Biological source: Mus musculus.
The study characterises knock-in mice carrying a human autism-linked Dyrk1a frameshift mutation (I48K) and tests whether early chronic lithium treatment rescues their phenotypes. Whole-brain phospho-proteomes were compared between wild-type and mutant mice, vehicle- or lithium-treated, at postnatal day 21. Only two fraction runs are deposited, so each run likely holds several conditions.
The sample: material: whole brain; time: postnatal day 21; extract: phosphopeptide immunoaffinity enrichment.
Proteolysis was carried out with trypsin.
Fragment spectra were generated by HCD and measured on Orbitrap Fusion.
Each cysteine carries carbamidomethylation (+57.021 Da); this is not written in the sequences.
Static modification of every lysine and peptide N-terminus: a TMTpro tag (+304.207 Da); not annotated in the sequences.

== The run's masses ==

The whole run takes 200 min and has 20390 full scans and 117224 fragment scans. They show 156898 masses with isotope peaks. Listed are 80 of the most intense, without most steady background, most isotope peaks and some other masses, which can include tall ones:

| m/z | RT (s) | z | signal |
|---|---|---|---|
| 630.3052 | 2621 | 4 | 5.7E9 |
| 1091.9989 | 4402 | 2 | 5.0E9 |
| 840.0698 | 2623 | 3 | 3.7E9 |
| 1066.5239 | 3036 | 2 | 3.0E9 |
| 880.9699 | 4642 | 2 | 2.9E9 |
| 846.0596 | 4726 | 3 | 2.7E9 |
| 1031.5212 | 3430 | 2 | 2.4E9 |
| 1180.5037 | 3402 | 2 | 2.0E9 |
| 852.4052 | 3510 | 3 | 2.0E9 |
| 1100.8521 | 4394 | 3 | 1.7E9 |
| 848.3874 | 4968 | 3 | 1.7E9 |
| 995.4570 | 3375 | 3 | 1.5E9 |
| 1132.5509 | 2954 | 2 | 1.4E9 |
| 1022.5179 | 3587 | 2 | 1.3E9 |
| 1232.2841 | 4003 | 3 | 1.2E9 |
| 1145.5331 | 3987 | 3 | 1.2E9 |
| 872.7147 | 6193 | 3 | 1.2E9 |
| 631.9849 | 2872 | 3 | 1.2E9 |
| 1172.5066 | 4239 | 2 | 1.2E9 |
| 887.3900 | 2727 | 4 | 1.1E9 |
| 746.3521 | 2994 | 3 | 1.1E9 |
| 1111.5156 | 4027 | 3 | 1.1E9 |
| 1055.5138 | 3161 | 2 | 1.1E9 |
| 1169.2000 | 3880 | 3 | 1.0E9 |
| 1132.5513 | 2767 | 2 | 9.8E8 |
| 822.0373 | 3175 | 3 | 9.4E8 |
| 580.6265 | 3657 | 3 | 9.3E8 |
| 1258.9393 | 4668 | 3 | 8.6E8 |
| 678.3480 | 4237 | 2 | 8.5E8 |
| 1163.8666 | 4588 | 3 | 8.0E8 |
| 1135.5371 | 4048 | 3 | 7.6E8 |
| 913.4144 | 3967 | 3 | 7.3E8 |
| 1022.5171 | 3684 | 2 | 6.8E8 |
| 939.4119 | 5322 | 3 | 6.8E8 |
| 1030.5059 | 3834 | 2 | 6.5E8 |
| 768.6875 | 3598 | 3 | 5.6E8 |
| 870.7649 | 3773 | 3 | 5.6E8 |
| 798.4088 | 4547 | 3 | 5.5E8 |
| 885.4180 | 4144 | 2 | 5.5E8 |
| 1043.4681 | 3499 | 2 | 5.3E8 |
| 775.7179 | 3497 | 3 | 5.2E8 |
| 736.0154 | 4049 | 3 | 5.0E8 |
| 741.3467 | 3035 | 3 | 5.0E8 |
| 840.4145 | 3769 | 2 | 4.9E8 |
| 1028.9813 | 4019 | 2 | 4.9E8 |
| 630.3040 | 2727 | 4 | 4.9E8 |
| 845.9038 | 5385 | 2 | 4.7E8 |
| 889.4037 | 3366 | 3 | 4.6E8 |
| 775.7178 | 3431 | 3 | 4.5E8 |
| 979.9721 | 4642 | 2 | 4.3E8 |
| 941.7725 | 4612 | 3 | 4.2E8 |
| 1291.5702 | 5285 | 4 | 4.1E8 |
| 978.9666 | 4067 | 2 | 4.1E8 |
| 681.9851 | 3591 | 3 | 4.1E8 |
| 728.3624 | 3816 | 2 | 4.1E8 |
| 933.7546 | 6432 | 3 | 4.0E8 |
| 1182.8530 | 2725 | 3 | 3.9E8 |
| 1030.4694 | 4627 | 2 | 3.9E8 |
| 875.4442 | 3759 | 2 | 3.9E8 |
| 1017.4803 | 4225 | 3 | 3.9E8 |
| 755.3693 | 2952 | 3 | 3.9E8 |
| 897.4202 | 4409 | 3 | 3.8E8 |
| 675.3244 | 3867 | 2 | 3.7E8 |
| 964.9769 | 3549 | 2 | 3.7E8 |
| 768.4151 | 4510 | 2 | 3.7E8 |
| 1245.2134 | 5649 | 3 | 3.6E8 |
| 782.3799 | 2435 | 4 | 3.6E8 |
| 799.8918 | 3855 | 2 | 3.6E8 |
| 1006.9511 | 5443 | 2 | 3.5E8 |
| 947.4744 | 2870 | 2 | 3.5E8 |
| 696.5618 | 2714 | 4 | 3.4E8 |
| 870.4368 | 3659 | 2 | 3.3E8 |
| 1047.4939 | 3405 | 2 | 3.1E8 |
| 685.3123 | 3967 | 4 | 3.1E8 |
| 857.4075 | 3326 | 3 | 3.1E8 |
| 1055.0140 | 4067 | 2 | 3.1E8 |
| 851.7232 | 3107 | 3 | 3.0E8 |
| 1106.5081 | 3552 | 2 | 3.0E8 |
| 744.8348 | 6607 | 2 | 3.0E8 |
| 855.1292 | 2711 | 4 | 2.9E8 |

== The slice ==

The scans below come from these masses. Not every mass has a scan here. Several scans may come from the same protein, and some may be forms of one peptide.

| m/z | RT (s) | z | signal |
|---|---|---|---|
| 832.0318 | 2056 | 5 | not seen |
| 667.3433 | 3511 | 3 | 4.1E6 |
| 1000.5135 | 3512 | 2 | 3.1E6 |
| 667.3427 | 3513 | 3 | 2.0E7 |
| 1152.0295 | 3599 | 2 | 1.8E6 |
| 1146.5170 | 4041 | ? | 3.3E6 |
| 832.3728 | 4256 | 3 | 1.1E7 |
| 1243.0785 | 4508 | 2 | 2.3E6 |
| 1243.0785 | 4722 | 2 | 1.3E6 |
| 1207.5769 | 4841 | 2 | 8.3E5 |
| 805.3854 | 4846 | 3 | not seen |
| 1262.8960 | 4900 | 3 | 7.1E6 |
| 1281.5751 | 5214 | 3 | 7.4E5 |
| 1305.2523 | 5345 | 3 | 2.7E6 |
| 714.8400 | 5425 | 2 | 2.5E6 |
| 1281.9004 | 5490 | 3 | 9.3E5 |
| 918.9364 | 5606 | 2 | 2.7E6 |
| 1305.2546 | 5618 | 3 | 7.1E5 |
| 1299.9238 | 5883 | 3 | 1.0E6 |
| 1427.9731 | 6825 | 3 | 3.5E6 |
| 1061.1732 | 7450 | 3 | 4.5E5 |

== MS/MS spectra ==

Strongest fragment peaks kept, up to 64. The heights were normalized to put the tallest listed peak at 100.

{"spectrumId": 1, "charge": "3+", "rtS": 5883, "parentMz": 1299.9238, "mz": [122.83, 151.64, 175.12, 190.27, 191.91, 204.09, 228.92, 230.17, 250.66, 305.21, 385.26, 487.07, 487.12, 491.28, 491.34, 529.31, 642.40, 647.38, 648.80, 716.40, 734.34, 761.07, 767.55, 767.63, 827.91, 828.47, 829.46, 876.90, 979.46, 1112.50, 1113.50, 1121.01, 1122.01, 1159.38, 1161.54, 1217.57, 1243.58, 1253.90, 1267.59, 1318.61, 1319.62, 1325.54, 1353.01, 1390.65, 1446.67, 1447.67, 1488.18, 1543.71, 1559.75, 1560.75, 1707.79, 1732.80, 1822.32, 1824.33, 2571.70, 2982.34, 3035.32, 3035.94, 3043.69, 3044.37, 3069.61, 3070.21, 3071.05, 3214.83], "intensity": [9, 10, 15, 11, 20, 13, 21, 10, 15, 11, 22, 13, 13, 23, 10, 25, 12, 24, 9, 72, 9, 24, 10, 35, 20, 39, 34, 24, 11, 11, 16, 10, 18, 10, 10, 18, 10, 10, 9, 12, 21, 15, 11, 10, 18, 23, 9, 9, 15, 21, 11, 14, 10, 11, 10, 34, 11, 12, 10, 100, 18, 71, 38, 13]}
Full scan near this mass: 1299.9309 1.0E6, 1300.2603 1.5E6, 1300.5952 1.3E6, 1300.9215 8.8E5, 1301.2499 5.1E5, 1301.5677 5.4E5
Call: ARDS(+79.97)PEAGAGLGNGDMGPEGDLGATGGCDGELGSPLR
Confidence: strong, 90%
From: PH and SEC7 domain-containing protein 2 (Psd2, Q6P1I6)
Marked peaks: 716.40 -> b4-H3PO4; 828.47 -> y8; 529.31 -> y5; 647.38 -> b3; 876.90 -> b15^2+; 1447.67 -> y15 iso1; 385.26 -> y3; 1560.75 -> y16 iso1; 827.91 -> b15-H3PO4^2+; 1217.57 -> y12; 1446.67 -> y15; 175.12 -> y1; 1559.75 -> y16; 642.40 -> y6; 1318.61 -> y13; 979.46 -> y20^2+; 1112.50 -> b20^2+; 305.21 -> cleaved tag; 1121.01 -> b21-H3PO4^2+; 648.80 -> b10^2+

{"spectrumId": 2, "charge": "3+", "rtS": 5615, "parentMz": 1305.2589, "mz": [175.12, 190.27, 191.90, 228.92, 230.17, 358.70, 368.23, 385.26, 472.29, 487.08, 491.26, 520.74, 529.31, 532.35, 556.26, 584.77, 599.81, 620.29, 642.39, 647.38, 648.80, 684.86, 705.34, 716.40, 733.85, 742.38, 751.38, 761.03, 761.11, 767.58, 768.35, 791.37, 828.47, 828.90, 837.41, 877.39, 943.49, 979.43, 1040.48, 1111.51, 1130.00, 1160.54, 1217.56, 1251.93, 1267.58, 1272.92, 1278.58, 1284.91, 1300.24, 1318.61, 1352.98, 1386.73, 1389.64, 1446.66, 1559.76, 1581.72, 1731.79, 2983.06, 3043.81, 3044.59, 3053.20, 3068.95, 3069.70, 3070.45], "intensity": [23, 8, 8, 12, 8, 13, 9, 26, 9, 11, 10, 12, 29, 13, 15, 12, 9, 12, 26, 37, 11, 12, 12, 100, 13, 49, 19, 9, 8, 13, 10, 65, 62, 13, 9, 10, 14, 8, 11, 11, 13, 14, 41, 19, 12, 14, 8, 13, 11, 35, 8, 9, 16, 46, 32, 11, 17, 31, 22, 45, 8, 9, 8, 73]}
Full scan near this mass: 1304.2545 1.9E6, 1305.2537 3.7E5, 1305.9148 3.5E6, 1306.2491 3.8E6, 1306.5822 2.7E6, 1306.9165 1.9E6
Relative to scan 1, this peptide measures about 16.01 Da heavier. The peaks in common include that scan's y3, y5, y6, y8, y12, y13, y15 and y16.
Call: ARDS(+79.97)PEAGAGLGNGDM(+15.99)GPEGDLGATGGCDGELGSPLR
Confidence: very strong, 99%
From: PH and SEC7 domain-containing protein 2 (Psd2, Q6P1I6)
Marked peaks: 716.40 -> b4-H3PO4; 828.47 -> y8; 1446.66 -> y15; 1217.56 -> y12; 647.38 -> b3; 1318.61 -> y13; 1559.76 -> y16; 529.31 -> y5; 642.39 -> y6; 385.26 -> y3; 175.12 -> y1; 1731.79 -> y18; 1389.64 -> y14; 556.26 -> b7^2+; 1160.54 -> y11; 943.49 -> y9; 1130.00 -> y23-H2O^2+; 358.70 -> b4-H3PO4^2+; 532.35 -> b2; 733.85 -> b12^2+; 705.34 -> b11^2+; 520.74 -> b6^2+; 584.77 -> b8^2+; 684.86 -> b12-H3PO4^2+; 620.29 -> b9^2+; 1111.51 -> b7; 648.80 -> b10^2+; 1040.48 -> b6; 368.23 -> y3-NH3; 472.29 -> y4; 599.81 -> b10-H3PO4^2+; 1278.58 -> b10-H2O

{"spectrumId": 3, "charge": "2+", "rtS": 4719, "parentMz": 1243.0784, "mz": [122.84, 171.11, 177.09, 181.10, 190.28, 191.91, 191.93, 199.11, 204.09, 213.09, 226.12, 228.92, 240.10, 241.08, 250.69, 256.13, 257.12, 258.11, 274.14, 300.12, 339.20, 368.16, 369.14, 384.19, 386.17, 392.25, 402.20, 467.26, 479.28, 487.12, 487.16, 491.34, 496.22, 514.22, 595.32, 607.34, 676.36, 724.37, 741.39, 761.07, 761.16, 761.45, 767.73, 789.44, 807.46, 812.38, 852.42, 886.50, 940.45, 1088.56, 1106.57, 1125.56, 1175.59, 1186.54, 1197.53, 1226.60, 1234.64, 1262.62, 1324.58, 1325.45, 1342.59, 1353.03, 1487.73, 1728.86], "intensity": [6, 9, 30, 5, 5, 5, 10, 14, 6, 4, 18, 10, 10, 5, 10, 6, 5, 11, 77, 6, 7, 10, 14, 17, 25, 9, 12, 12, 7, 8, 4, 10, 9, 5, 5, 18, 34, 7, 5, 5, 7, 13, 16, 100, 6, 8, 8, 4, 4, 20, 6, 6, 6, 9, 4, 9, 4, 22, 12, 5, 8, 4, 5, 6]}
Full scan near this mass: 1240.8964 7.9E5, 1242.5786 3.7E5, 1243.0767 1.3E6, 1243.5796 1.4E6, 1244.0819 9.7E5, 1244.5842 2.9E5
Call: SSQSLPSDSS(+79.97)PQLQQEQPTG
Confidence: very weak, 35%
Next best: SSQSLPS(+79.97)DSSPQLQQEQPTG - very weak, 30%; SSQSLPSDS(+79.97)SPQLQQEQPTG - very weak, 20%; SSQS(+79.97)LPSDSSPQLQQEQPTG - very weak, 10%
From: Synaptojanin-1 (Synj1, Q8CHC4)
Marked peaks (first sequence): 789.44 -> b5-H2O; 274.14 -> y3; 676.36 -> b4-H2O; 177.09 -> y2; 386.17 -> internal QQE; 1262.62 -> b10-H3PO4; 1088.56 -> b8-H2O; 607.34 -> b3; 226.12 -> internal PQ; 384.19 -> y4-H2O; 199.11 -> internal PT; 467.26 -> internal PQLQ; 402.20 -> y4; 258.11 -> internal QE; 368.16 -> internal QQE-H2O; 240.10 -> internal QE-H2O; 392.25 -> b1; 171.11 -> internal PT-CO; 1342.59 -> b10-H2O; 724.37 -> internal PQLQQE; 339.20 -> internal PQL; 479.28 -> b2; 1728.86 -> b14-H3PO4; 1106.57 -> b8; 256.13 -> y3-H2O; 807.46 -> b5; 300.12 -> internal PSD; 1125.56 -> y10; 1175.59 -> b9-H2O; 595.32 -> internal PQLQQ; 1487.73 -> b12-H3PO4; 181.10 -> internal PT-H2O; 257.12 -> internal QQ; 514.22 -> internal QQEQ; 886.50 -> b6-H2O

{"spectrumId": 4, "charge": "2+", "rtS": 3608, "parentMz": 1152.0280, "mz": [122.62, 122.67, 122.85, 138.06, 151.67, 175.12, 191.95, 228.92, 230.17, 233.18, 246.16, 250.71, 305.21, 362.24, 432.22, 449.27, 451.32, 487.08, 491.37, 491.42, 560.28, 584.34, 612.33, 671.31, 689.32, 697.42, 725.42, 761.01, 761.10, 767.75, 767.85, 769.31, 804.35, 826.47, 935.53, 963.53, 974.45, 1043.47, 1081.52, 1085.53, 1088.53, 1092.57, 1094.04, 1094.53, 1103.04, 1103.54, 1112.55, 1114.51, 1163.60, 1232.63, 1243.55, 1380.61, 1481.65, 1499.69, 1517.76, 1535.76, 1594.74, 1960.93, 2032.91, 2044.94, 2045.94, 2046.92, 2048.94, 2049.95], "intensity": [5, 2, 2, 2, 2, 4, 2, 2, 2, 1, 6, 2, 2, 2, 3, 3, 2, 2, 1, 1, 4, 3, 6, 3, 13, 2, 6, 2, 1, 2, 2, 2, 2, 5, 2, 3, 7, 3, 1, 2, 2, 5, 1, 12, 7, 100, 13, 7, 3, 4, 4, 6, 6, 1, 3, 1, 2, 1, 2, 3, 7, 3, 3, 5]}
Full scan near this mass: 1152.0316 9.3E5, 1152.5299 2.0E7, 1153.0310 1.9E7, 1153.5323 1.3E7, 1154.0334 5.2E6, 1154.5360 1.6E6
Call: TQDIEAEAS(+79.97)EERQQER
Confidence: strong, 85%
From: Isoform 2 of Sarcalumenin (Srl, Q7TQ48-1)
Marked peaks: 1114.51 -> y9-H3PO4; 1103.04 -> p-H3PO4^2+; 974.45 -> y7; 1243.55 -> y10-H3PO4; 175.12 -> y1; 560.28 -> y4; 1043.47 -> y8-H3PO4; 432.22 -> y3; 305.21 -> cleaved tag

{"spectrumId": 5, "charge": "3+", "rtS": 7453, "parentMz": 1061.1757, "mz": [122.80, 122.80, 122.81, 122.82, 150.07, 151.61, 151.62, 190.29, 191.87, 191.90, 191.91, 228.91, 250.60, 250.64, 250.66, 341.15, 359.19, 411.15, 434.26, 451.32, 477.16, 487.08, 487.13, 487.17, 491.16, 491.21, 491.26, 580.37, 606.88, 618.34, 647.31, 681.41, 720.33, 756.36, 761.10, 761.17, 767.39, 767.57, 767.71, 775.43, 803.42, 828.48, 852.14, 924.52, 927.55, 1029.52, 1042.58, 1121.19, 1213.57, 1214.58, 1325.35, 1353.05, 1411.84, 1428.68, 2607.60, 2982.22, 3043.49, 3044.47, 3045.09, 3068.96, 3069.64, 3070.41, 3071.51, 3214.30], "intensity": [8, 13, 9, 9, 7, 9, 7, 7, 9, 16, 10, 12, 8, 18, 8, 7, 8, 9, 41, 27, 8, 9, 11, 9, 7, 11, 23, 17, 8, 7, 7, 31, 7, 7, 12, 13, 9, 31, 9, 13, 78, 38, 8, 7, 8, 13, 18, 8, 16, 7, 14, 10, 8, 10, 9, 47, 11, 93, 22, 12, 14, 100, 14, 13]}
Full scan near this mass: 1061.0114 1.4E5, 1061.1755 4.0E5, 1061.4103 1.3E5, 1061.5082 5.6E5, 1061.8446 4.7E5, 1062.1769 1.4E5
Call: EPSGQPEDS(+79.97)PEAETSTLDVFTEK
Confidence: strong, 95%
From: Phosphofurin acidic cluster sorting protein 2 (Pacs2, Q3V3Q7)
Marked peaks: 803.42 -> b5; 434.26 -> b1; 828.48 -> y4; 681.41 -> y3; 451.32 -> y1; 1042.58 -> y6; 580.37 -> y2; 1213.57 -> b9-H3PO4; 1029.52 -> b7; 775.43 -> a5; 927.55 -> y5; 618.34 -> b3

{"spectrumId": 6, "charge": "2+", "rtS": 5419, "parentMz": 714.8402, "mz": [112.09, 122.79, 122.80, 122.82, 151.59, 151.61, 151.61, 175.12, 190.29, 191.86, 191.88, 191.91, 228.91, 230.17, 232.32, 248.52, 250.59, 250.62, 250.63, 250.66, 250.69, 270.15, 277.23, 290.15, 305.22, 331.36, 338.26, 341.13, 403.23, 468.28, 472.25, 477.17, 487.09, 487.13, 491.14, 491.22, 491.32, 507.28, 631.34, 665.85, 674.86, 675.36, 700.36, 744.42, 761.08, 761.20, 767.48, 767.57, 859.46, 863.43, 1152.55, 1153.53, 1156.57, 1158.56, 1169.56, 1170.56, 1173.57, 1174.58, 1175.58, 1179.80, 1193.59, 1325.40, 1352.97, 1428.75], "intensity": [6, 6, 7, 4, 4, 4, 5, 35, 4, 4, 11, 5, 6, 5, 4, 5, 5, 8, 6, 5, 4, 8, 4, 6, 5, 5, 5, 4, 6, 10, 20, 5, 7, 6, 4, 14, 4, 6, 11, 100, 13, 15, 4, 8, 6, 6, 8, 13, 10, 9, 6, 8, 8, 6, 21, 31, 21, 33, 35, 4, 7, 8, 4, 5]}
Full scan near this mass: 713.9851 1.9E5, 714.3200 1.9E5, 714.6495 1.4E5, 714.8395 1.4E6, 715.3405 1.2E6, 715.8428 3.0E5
Call: YYLDS(+79.97)LDR
Confidence: very strong, 99%
From: Guanine nucleotide-binding protein G(o) subunit alpha (Gnao1, P18872)
Marked peaks: 665.85 -> p-H3PO4^2+; 175.12 -> y1; 472.25 -> y4-H3PO4; 631.34 -> b2; 468.28 -> b1; 859.46 -> b4; 863.43 -> y7-H3PO4; 744.42 -> b3; 1156.57 -> b7-H3PO4; 403.23 -> y3; 290.15 -> y2; 112.09 -> immonium R-NH3; 305.22 -> cleaved tag; 700.36 -> y6-H3PO4

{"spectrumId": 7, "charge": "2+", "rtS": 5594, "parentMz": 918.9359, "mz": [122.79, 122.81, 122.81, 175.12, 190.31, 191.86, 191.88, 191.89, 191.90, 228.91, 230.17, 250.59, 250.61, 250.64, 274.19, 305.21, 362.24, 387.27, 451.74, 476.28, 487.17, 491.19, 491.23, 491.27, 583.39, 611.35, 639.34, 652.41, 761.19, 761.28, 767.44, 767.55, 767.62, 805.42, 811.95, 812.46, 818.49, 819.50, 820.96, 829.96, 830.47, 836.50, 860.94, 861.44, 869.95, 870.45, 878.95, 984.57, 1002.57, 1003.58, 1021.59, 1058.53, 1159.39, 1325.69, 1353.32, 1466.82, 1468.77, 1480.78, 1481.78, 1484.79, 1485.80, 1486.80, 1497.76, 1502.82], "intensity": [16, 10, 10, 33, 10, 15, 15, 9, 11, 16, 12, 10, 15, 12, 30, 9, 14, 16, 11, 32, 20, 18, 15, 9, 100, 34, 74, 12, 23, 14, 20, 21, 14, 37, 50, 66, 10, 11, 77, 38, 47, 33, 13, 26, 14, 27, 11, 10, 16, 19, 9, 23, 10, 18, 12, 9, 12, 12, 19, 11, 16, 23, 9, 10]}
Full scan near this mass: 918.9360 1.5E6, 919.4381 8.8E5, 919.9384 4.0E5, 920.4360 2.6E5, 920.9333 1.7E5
Call: GNYPS(+79.97)PSS(+79.97)PVIVR
Confidence: strong, 95%
From: Unconventional myosin-IXa (Myo9a, Q8C170)
Marked peaks: 583.39 -> y5; 639.34 -> b3; 805.42 -> b5-H3PO4; 611.35 -> a3; 175.12 -> y1; 836.50 -> y8-H3PO4; 476.28 -> b2; 274.19 -> y2; 870.45 -> p-H3PO4^2+ iso1; 387.27 -> y3; 869.95 -> p-H3PO4^2+; 362.24 -> b1; 652.41 -> y6-H3PO4; 305.21 -> cleaved tag

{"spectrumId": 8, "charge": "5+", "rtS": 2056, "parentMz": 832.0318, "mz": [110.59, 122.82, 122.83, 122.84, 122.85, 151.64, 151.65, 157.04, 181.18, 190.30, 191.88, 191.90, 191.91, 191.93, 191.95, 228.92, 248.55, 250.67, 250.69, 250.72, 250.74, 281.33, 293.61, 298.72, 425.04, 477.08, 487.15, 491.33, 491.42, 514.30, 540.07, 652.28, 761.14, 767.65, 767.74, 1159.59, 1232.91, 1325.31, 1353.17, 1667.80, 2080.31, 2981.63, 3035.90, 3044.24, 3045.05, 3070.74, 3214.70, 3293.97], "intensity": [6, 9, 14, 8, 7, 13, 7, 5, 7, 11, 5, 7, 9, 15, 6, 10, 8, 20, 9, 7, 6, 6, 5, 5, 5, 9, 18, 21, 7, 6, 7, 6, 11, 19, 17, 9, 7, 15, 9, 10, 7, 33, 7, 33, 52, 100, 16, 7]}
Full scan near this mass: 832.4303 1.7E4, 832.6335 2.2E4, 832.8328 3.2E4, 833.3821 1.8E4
Call: no confident match

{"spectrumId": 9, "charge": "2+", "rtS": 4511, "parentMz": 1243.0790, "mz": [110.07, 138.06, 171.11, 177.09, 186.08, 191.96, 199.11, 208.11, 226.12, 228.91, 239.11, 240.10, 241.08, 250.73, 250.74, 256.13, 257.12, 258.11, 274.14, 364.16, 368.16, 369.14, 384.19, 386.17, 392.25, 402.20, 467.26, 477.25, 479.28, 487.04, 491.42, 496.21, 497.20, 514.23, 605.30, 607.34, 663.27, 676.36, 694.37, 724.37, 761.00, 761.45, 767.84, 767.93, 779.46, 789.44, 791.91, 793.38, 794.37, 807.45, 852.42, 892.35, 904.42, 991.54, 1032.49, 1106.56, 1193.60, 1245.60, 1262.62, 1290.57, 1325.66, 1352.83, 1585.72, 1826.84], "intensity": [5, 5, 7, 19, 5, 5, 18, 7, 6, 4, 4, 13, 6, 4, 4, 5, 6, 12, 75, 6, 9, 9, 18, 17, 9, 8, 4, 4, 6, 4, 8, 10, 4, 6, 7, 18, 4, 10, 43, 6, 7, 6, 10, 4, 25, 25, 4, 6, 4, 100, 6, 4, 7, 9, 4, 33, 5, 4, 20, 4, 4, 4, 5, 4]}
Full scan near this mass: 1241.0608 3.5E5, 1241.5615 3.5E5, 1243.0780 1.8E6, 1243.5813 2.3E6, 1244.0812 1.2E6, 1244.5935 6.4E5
Call: SSQSLPSDSS(+79.97)PQLQQEQPTG
Confidence: very strong, 98%
From: Synaptojanin-1 (Synj1, Q8CHC4)
Marked peaks: 807.45 -> b5; 274.14 -> y3; 694.37 -> b4; 1106.56 -> b8; 779.46 -> a5; 789.44 -> b5-H2O; 1262.62 -> b10-H3PO4; 177.09 -> y2; 607.34 -> b3; 384.19 -> y4-H2O; 199.11 -> internal PT; 386.17 -> internal QQE; 240.10 -> internal QE-H2O; 258.11 -> internal QE; 676.36 -> b4-H2O; 368.16 -> internal QQE-H2O; 392.25 -> b1; 991.54 -> b7; 402.20 -> y4; 171.11 -> internal PT-CO; 226.12 -> internal PQ; 514.23 -> internal QQEQ; 479.28 -> b2; 257.12 -> internal QQ; 724.37 -> internal PQLQQE; 256.13 -> y3-H2O; 1585.72 -> b12; 1193.60 -> b9; 467.26 -> internal PQLQ; 1826.84 -> b14

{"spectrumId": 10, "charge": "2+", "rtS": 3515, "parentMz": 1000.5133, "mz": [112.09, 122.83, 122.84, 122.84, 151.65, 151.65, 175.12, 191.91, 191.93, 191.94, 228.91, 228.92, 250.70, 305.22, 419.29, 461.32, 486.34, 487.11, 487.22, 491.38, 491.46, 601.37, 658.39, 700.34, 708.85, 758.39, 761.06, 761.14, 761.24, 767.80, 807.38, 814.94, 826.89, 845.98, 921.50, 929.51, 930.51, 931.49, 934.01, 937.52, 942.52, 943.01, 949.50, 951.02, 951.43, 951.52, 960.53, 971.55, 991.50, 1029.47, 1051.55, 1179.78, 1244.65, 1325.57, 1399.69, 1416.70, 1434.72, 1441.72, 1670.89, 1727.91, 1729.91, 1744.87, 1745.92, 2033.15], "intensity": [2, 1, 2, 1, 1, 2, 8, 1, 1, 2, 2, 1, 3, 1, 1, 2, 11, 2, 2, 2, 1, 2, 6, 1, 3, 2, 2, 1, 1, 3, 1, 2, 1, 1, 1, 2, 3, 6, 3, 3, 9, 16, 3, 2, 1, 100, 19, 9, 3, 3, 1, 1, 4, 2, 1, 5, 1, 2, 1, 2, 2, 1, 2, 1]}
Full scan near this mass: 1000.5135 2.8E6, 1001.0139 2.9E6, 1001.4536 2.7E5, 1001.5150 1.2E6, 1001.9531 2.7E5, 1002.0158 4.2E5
Call: RQS(+79.97)GTDLQEDVIVR
Confidence: very strong, 99%
From: Unconventional myosin-IXa (Myo9a, Q8C170)
Marked peaks: 951.52 -> p-H3PO4^2+; 486.34 -> y4; 971.55 -> y8; 175.12 -> y1; 931.49 -> b6-H3PO4; 658.39 -> b3-H3PO4; 1416.70 -> b10-H3PO4; 1244.65 -> y11; 991.50 -> p-H2O^2+; 708.85 -> b10-H3PO4^2+; 1029.47 -> b6; 758.39 -> b11-H3PO4^2+; 814.94 -> b12-H3PO4^2+; 461.32 -> b1; 1441.72 -> y13-H3PO4; 601.37 -> y5; 112.09 -> immonium R-NH3; 305.22 -> cleaved tag; 807.38 -> b11^2+

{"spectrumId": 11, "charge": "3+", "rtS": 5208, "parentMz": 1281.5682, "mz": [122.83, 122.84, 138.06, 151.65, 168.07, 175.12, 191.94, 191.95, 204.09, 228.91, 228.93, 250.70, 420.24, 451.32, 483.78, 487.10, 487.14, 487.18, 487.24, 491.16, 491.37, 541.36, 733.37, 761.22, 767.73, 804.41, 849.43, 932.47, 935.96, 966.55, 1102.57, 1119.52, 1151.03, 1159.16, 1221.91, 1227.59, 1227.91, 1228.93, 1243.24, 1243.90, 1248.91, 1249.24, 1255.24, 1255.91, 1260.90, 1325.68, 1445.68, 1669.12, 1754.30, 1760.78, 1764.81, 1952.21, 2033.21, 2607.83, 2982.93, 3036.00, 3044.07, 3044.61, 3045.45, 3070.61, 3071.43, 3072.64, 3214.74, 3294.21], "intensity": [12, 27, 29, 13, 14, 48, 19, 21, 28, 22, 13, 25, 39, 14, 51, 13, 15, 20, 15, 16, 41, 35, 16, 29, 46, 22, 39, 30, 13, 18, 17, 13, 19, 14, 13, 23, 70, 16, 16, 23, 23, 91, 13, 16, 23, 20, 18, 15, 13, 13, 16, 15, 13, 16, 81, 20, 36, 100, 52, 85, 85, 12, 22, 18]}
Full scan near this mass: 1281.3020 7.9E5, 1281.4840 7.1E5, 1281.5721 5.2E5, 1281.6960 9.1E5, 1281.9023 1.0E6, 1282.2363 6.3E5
Call: DSPEAGAGLGNGDM(+15.99)GPEGDLGATGGCDGELGS(+79.97)PLRR
Confidence: strong, 90%
From: PH and SEC7 domain-containing protein 2 (Psd2, Q6P1I6)
Marked peaks: 1249.24 -> p-H3PO4^3+ iso1; 483.78 -> y9-H3PO4^2+; 175.12 -> y1; 849.43 -> y17-H3PO4^2+; 420.24 -> b1; 541.36 -> y4; 932.47 -> b7; 1248.91 -> p-H3PO4^3+; 804.41 -> b5; 1445.68 -> b13; 966.55 -> y9-H3PO4; 1102.57 -> b9; 733.37 -> b4

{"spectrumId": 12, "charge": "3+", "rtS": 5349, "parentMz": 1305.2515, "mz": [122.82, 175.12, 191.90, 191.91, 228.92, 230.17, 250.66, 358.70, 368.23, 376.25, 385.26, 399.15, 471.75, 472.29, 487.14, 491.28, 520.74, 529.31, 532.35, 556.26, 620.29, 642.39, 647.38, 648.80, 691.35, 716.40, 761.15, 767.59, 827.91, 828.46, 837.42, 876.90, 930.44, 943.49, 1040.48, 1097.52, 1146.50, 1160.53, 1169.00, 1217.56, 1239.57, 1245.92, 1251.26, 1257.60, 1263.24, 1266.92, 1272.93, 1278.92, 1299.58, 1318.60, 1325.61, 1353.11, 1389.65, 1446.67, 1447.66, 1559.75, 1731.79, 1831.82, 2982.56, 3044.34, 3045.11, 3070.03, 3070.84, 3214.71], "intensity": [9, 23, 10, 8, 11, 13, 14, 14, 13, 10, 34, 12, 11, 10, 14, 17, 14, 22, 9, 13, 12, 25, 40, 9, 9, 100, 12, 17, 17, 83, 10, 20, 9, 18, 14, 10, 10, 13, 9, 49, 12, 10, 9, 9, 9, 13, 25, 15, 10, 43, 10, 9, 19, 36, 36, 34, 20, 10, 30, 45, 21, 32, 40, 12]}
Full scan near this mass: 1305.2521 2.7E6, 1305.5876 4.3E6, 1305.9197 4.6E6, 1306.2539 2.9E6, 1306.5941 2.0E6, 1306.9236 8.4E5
Same precursor as scan 2, but 4 min earlier. The peaks in common include scan 2's y9, y11, y12, y13, y14, y15, y16 and y18.
Call: ARDS(+79.97)PEAGAGLGNGDM(+15.99)GPEGDLGATGGCDGELGSPLR
Confidence: very strong, 99%
From: PH and SEC7 domain-containing protein 2 (Psd2, Q6P1I6)
Marked peaks: 716.40 -> b4-H3PO4; 828.46 -> y8; 1217.56 -> y12; 1318.60 -> y13; 647.38 -> b3; 1446.67 -> y15; 385.26 -> y3; 1559.75 -> y16; 642.39 -> y6; 175.12 -> y1; 529.31 -> y5; 876.90 -> b15^2+; 1731.79 -> y18; 1389.65 -> y14; 943.49 -> y9; 827.91 -> b15-H3PO4^2+; 520.74 -> b6^2+; 358.70 -> b4-H3PO4^2+; 1040.48 -> b6; 556.26 -> b7^2+; 368.23 -> y3-NH3; 1160.53 -> y11; 1239.57 -> b9; 620.29 -> b9^2+; 399.15 -> internal PEGD; 471.75 -> b6-H3PO4^2+; 472.29 -> y4; 376.25 -> b1; 1299.58 -> p-NH3^3+; 648.80 -> b10^2+; 532.35 -> b2; 1169.00 -> b21-H2O^2+

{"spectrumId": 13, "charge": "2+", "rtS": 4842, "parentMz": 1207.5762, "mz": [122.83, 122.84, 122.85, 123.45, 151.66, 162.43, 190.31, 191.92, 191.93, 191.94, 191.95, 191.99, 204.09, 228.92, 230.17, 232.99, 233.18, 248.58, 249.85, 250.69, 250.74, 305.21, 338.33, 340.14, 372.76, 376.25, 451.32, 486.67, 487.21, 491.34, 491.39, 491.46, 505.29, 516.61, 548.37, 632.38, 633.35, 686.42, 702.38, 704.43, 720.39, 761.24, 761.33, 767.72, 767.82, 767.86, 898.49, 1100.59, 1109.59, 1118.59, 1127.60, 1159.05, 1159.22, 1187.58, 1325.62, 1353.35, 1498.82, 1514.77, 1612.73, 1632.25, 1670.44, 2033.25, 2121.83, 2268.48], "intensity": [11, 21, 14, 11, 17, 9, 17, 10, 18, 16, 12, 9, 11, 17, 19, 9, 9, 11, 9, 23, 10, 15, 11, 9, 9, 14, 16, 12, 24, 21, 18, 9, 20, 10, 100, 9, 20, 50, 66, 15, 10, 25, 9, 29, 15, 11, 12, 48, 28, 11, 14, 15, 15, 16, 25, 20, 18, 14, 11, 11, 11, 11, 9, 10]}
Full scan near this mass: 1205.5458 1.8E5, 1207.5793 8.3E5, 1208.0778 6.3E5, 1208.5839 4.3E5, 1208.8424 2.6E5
Call: AEQS(+79.97)PVSSDVEVSS(+79.97)PK
Confidence: weak, 60%
Next best: AEQSPVSS(+79.97)DVEVSS(+79.97)PK - very weak, 15%; AEQSPVS(+79.97)SDVEVSS(+79.97)PK - very weak, 15%; AEQS(+79.97)PVSSDVEVS(+79.97)SPK - very weak, 5%
From: Zinc finger protein 423 (Znf423, Q80TS5)
Marked peaks (first sequence): 548.37 -> y2; 702.38 -> b4-H3PO4; 633.35 -> b3; 505.29 -> b2; 451.32 -> y1; 1187.58 -> b9-H3PO4; 704.43 -> y4-H3PO4; 305.21 -> cleaved tag; 376.25 -> b1; 1514.77 -> b12-H3PO4; 898.49 -> b6-H3PO4; 1612.73 -> b12

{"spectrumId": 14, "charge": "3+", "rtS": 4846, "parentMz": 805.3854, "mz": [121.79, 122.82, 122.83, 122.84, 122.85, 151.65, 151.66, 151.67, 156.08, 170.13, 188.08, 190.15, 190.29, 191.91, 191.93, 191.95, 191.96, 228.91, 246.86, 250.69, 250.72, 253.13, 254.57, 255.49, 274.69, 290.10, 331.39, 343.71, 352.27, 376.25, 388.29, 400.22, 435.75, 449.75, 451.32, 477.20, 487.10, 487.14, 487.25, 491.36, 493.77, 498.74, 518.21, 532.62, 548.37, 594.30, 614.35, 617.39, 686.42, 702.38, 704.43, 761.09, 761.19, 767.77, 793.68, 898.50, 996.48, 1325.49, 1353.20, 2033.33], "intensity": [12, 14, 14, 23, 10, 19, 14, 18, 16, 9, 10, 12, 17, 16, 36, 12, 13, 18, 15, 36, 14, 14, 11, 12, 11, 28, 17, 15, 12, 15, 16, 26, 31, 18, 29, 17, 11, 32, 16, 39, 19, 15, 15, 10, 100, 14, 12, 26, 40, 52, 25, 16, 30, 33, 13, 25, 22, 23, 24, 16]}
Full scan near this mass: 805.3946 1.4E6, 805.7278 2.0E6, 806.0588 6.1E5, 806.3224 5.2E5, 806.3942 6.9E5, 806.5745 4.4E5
Call: AEQS(+79.97)PVSSDVEVSS(+79.97)PK
Confidence: strong, 85%
From: Zinc finger protein 423 (Znf423, Q80TS5)
Marked peaks: 548.37 -> y2; 702.38 -> b4-H3PO4; 451.32 -> y1; 290.10 -> internal SSD; 617.39 -> y3-H3PO4; 704.43 -> y4-H3PO4; 898.50 -> b6-H3PO4; 996.48 -> b6; 376.25 -> b1; 274.69 -> y2^2+

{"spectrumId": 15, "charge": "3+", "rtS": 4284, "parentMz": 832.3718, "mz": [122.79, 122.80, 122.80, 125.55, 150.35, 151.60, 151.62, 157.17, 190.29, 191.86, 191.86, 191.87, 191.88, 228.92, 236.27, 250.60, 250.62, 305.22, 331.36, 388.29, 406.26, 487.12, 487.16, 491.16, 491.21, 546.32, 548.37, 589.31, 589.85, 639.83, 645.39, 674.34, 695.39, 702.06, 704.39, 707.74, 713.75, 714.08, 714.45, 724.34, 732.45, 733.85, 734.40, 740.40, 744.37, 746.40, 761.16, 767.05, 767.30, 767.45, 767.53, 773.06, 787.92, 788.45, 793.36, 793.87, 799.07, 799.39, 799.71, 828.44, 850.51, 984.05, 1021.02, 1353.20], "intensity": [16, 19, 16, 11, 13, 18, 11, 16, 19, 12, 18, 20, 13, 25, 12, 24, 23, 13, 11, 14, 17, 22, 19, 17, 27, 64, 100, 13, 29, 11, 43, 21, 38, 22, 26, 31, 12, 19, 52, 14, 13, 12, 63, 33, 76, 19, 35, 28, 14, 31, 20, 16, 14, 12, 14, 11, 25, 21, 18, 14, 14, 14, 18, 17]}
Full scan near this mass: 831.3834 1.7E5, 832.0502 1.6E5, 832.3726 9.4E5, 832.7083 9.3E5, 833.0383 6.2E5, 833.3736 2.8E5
Call: not identified

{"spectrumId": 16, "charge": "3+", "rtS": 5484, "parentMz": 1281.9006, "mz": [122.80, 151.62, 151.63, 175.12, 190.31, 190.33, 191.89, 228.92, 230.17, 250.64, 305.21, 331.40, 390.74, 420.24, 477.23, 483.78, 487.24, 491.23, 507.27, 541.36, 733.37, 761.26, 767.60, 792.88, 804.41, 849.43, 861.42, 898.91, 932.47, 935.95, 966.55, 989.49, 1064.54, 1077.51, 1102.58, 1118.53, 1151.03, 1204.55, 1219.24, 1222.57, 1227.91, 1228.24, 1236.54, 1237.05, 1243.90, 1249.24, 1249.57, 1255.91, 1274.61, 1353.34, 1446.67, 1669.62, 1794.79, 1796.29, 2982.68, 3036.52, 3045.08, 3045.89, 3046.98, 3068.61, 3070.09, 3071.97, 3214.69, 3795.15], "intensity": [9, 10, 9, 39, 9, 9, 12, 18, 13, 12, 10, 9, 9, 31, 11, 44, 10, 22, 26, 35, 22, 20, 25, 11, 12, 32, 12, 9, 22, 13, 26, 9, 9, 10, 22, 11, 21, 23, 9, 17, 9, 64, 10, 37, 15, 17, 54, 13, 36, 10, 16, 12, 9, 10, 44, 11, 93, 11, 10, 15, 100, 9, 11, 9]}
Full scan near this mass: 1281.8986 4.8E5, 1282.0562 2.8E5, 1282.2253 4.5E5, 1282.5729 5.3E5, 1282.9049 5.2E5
Relative to scan 11, the neutral mass is about 1.00 Da heavier. The peaks in common include that scan's b1, b4, b5, b7, b9, y1 and y4. Shifted by that mass: that scan's b13 to 1446.67.
Call: DSPEAGAGLGN(+0.98)GDM(+15.99)GPEGDLGATGGCDGELGS(+79.97)PLRR
Confidence: strong, 90%
From: PH and SEC7 domain-containing protein 2 (Psd2, Q6P1I6)
Marked peaks: 1249.57 -> p-H3PO4^3+ iso1; 483.78 -> y9-H3PO4^2+; 175.12 -> y1; 1274.61 -> b11; 541.36 -> y4; 849.43 -> y17-H3PO4^2+; 420.24 -> b1; 966.55 -> y9-H3PO4; 507.27 -> b2; 1102.58 -> b9; 733.37 -> b4; 932.47 -> b7; 1249.24 -> p-H3PO4^3+; 1446.67 -> b13; 861.42 -> b6; 804.41 -> b5; 792.88 -> y16-H3PO4^2+; 1236.54 -> y25-H3PO4^2+; 305.21 -> cleaved tag; 989.49 -> b8; 1064.54 -> y9; 390.74 -> y7-H3PO4^2+

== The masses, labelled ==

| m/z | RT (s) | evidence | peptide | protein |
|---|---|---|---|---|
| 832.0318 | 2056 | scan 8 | not assigned | - |
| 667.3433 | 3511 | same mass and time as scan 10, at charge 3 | RQS(+79.97)GTDLQEDVIVR | Myo9a |
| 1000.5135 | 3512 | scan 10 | RQS(+79.97)GTDLQEDVIVR | Myo9a |
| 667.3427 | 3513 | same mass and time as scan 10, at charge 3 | RQS(+79.97)GTDLQEDVIVR | Myo9a |
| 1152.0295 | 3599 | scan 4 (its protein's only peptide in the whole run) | TQDIEAEAS(+79.97)EERQQER | Srl (rests on one peptide) |
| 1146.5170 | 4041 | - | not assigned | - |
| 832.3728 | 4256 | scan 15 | not assigned | - |
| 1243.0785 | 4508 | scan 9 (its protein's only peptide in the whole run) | SSQSLPSDSS(+79.97)PQLQQEQPTG | Synj1 (rests on one peptide) |
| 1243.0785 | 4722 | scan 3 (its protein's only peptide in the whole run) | SSQSLPSDSS(+79.97)PQLQQEQPTG (site uncertain) | Synj1 (rests on one peptide) |
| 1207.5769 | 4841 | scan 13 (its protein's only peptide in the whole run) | AEQS(+79.97)PVSSDVEVSS(+79.97)PK (site uncertain) | Znf423 (rests on one peptide) |
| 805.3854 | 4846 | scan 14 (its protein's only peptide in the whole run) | AEQS(+79.97)PVSSDVEVSS(+79.97)PK | Znf423 (rests on one peptide) |
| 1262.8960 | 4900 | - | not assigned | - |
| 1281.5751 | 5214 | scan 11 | DSPEAGAGLGNGDM(+15.99)GPEGDLGATGGCDGELGS(+79.97)PLRR | Psd2 |
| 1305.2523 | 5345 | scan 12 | ARDS(+79.97)PEAGAGLGNGDM(+15.99)GPEGDLGATGGCDGELGSPLR | Psd2 |
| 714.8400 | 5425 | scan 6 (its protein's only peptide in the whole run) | YYLDS(+79.97)LDR | Gnao1 (rests on one peptide) |
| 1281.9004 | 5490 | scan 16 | DSPEAGAGLGN(+0.98)GDM(+15.99)GPEGDLGATGGCDGELGS(+79.97)PLRR | Psd2 |
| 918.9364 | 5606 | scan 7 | GNYPS(+79.97)PSS(+79.97)PVIVR | Myo9a |
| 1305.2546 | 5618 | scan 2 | ARDS(+79.97)PEAGAGLGNGDM(+15.99)GPEGDLGATGGCDGELGSPLR | Psd2 |
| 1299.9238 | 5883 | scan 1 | ARDS(+79.97)PEAGAGLGNGDMGPEGDLGATGGCDGELGSPLR | Psd2 |
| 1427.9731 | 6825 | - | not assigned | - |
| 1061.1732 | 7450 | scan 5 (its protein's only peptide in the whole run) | EPSGQPEDS(+79.97)PEAETSTLDVFTEK | Pacs2 (rests on one peptide) |

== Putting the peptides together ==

- Scans 1, 2, 11, 12 and 16: 2 peptides of PH and SEC7 domain-containing protein 2 (Psd2, Q6P1I6). These scans cover residues 185-222 of its 770 residues.
- Scans 7 and 10: 2 peptides of Unconventional myosin-IXa (Myo9a, Q8C170). These scans cover residues 1241-1254 and 2289-2301 of its 2542 residues.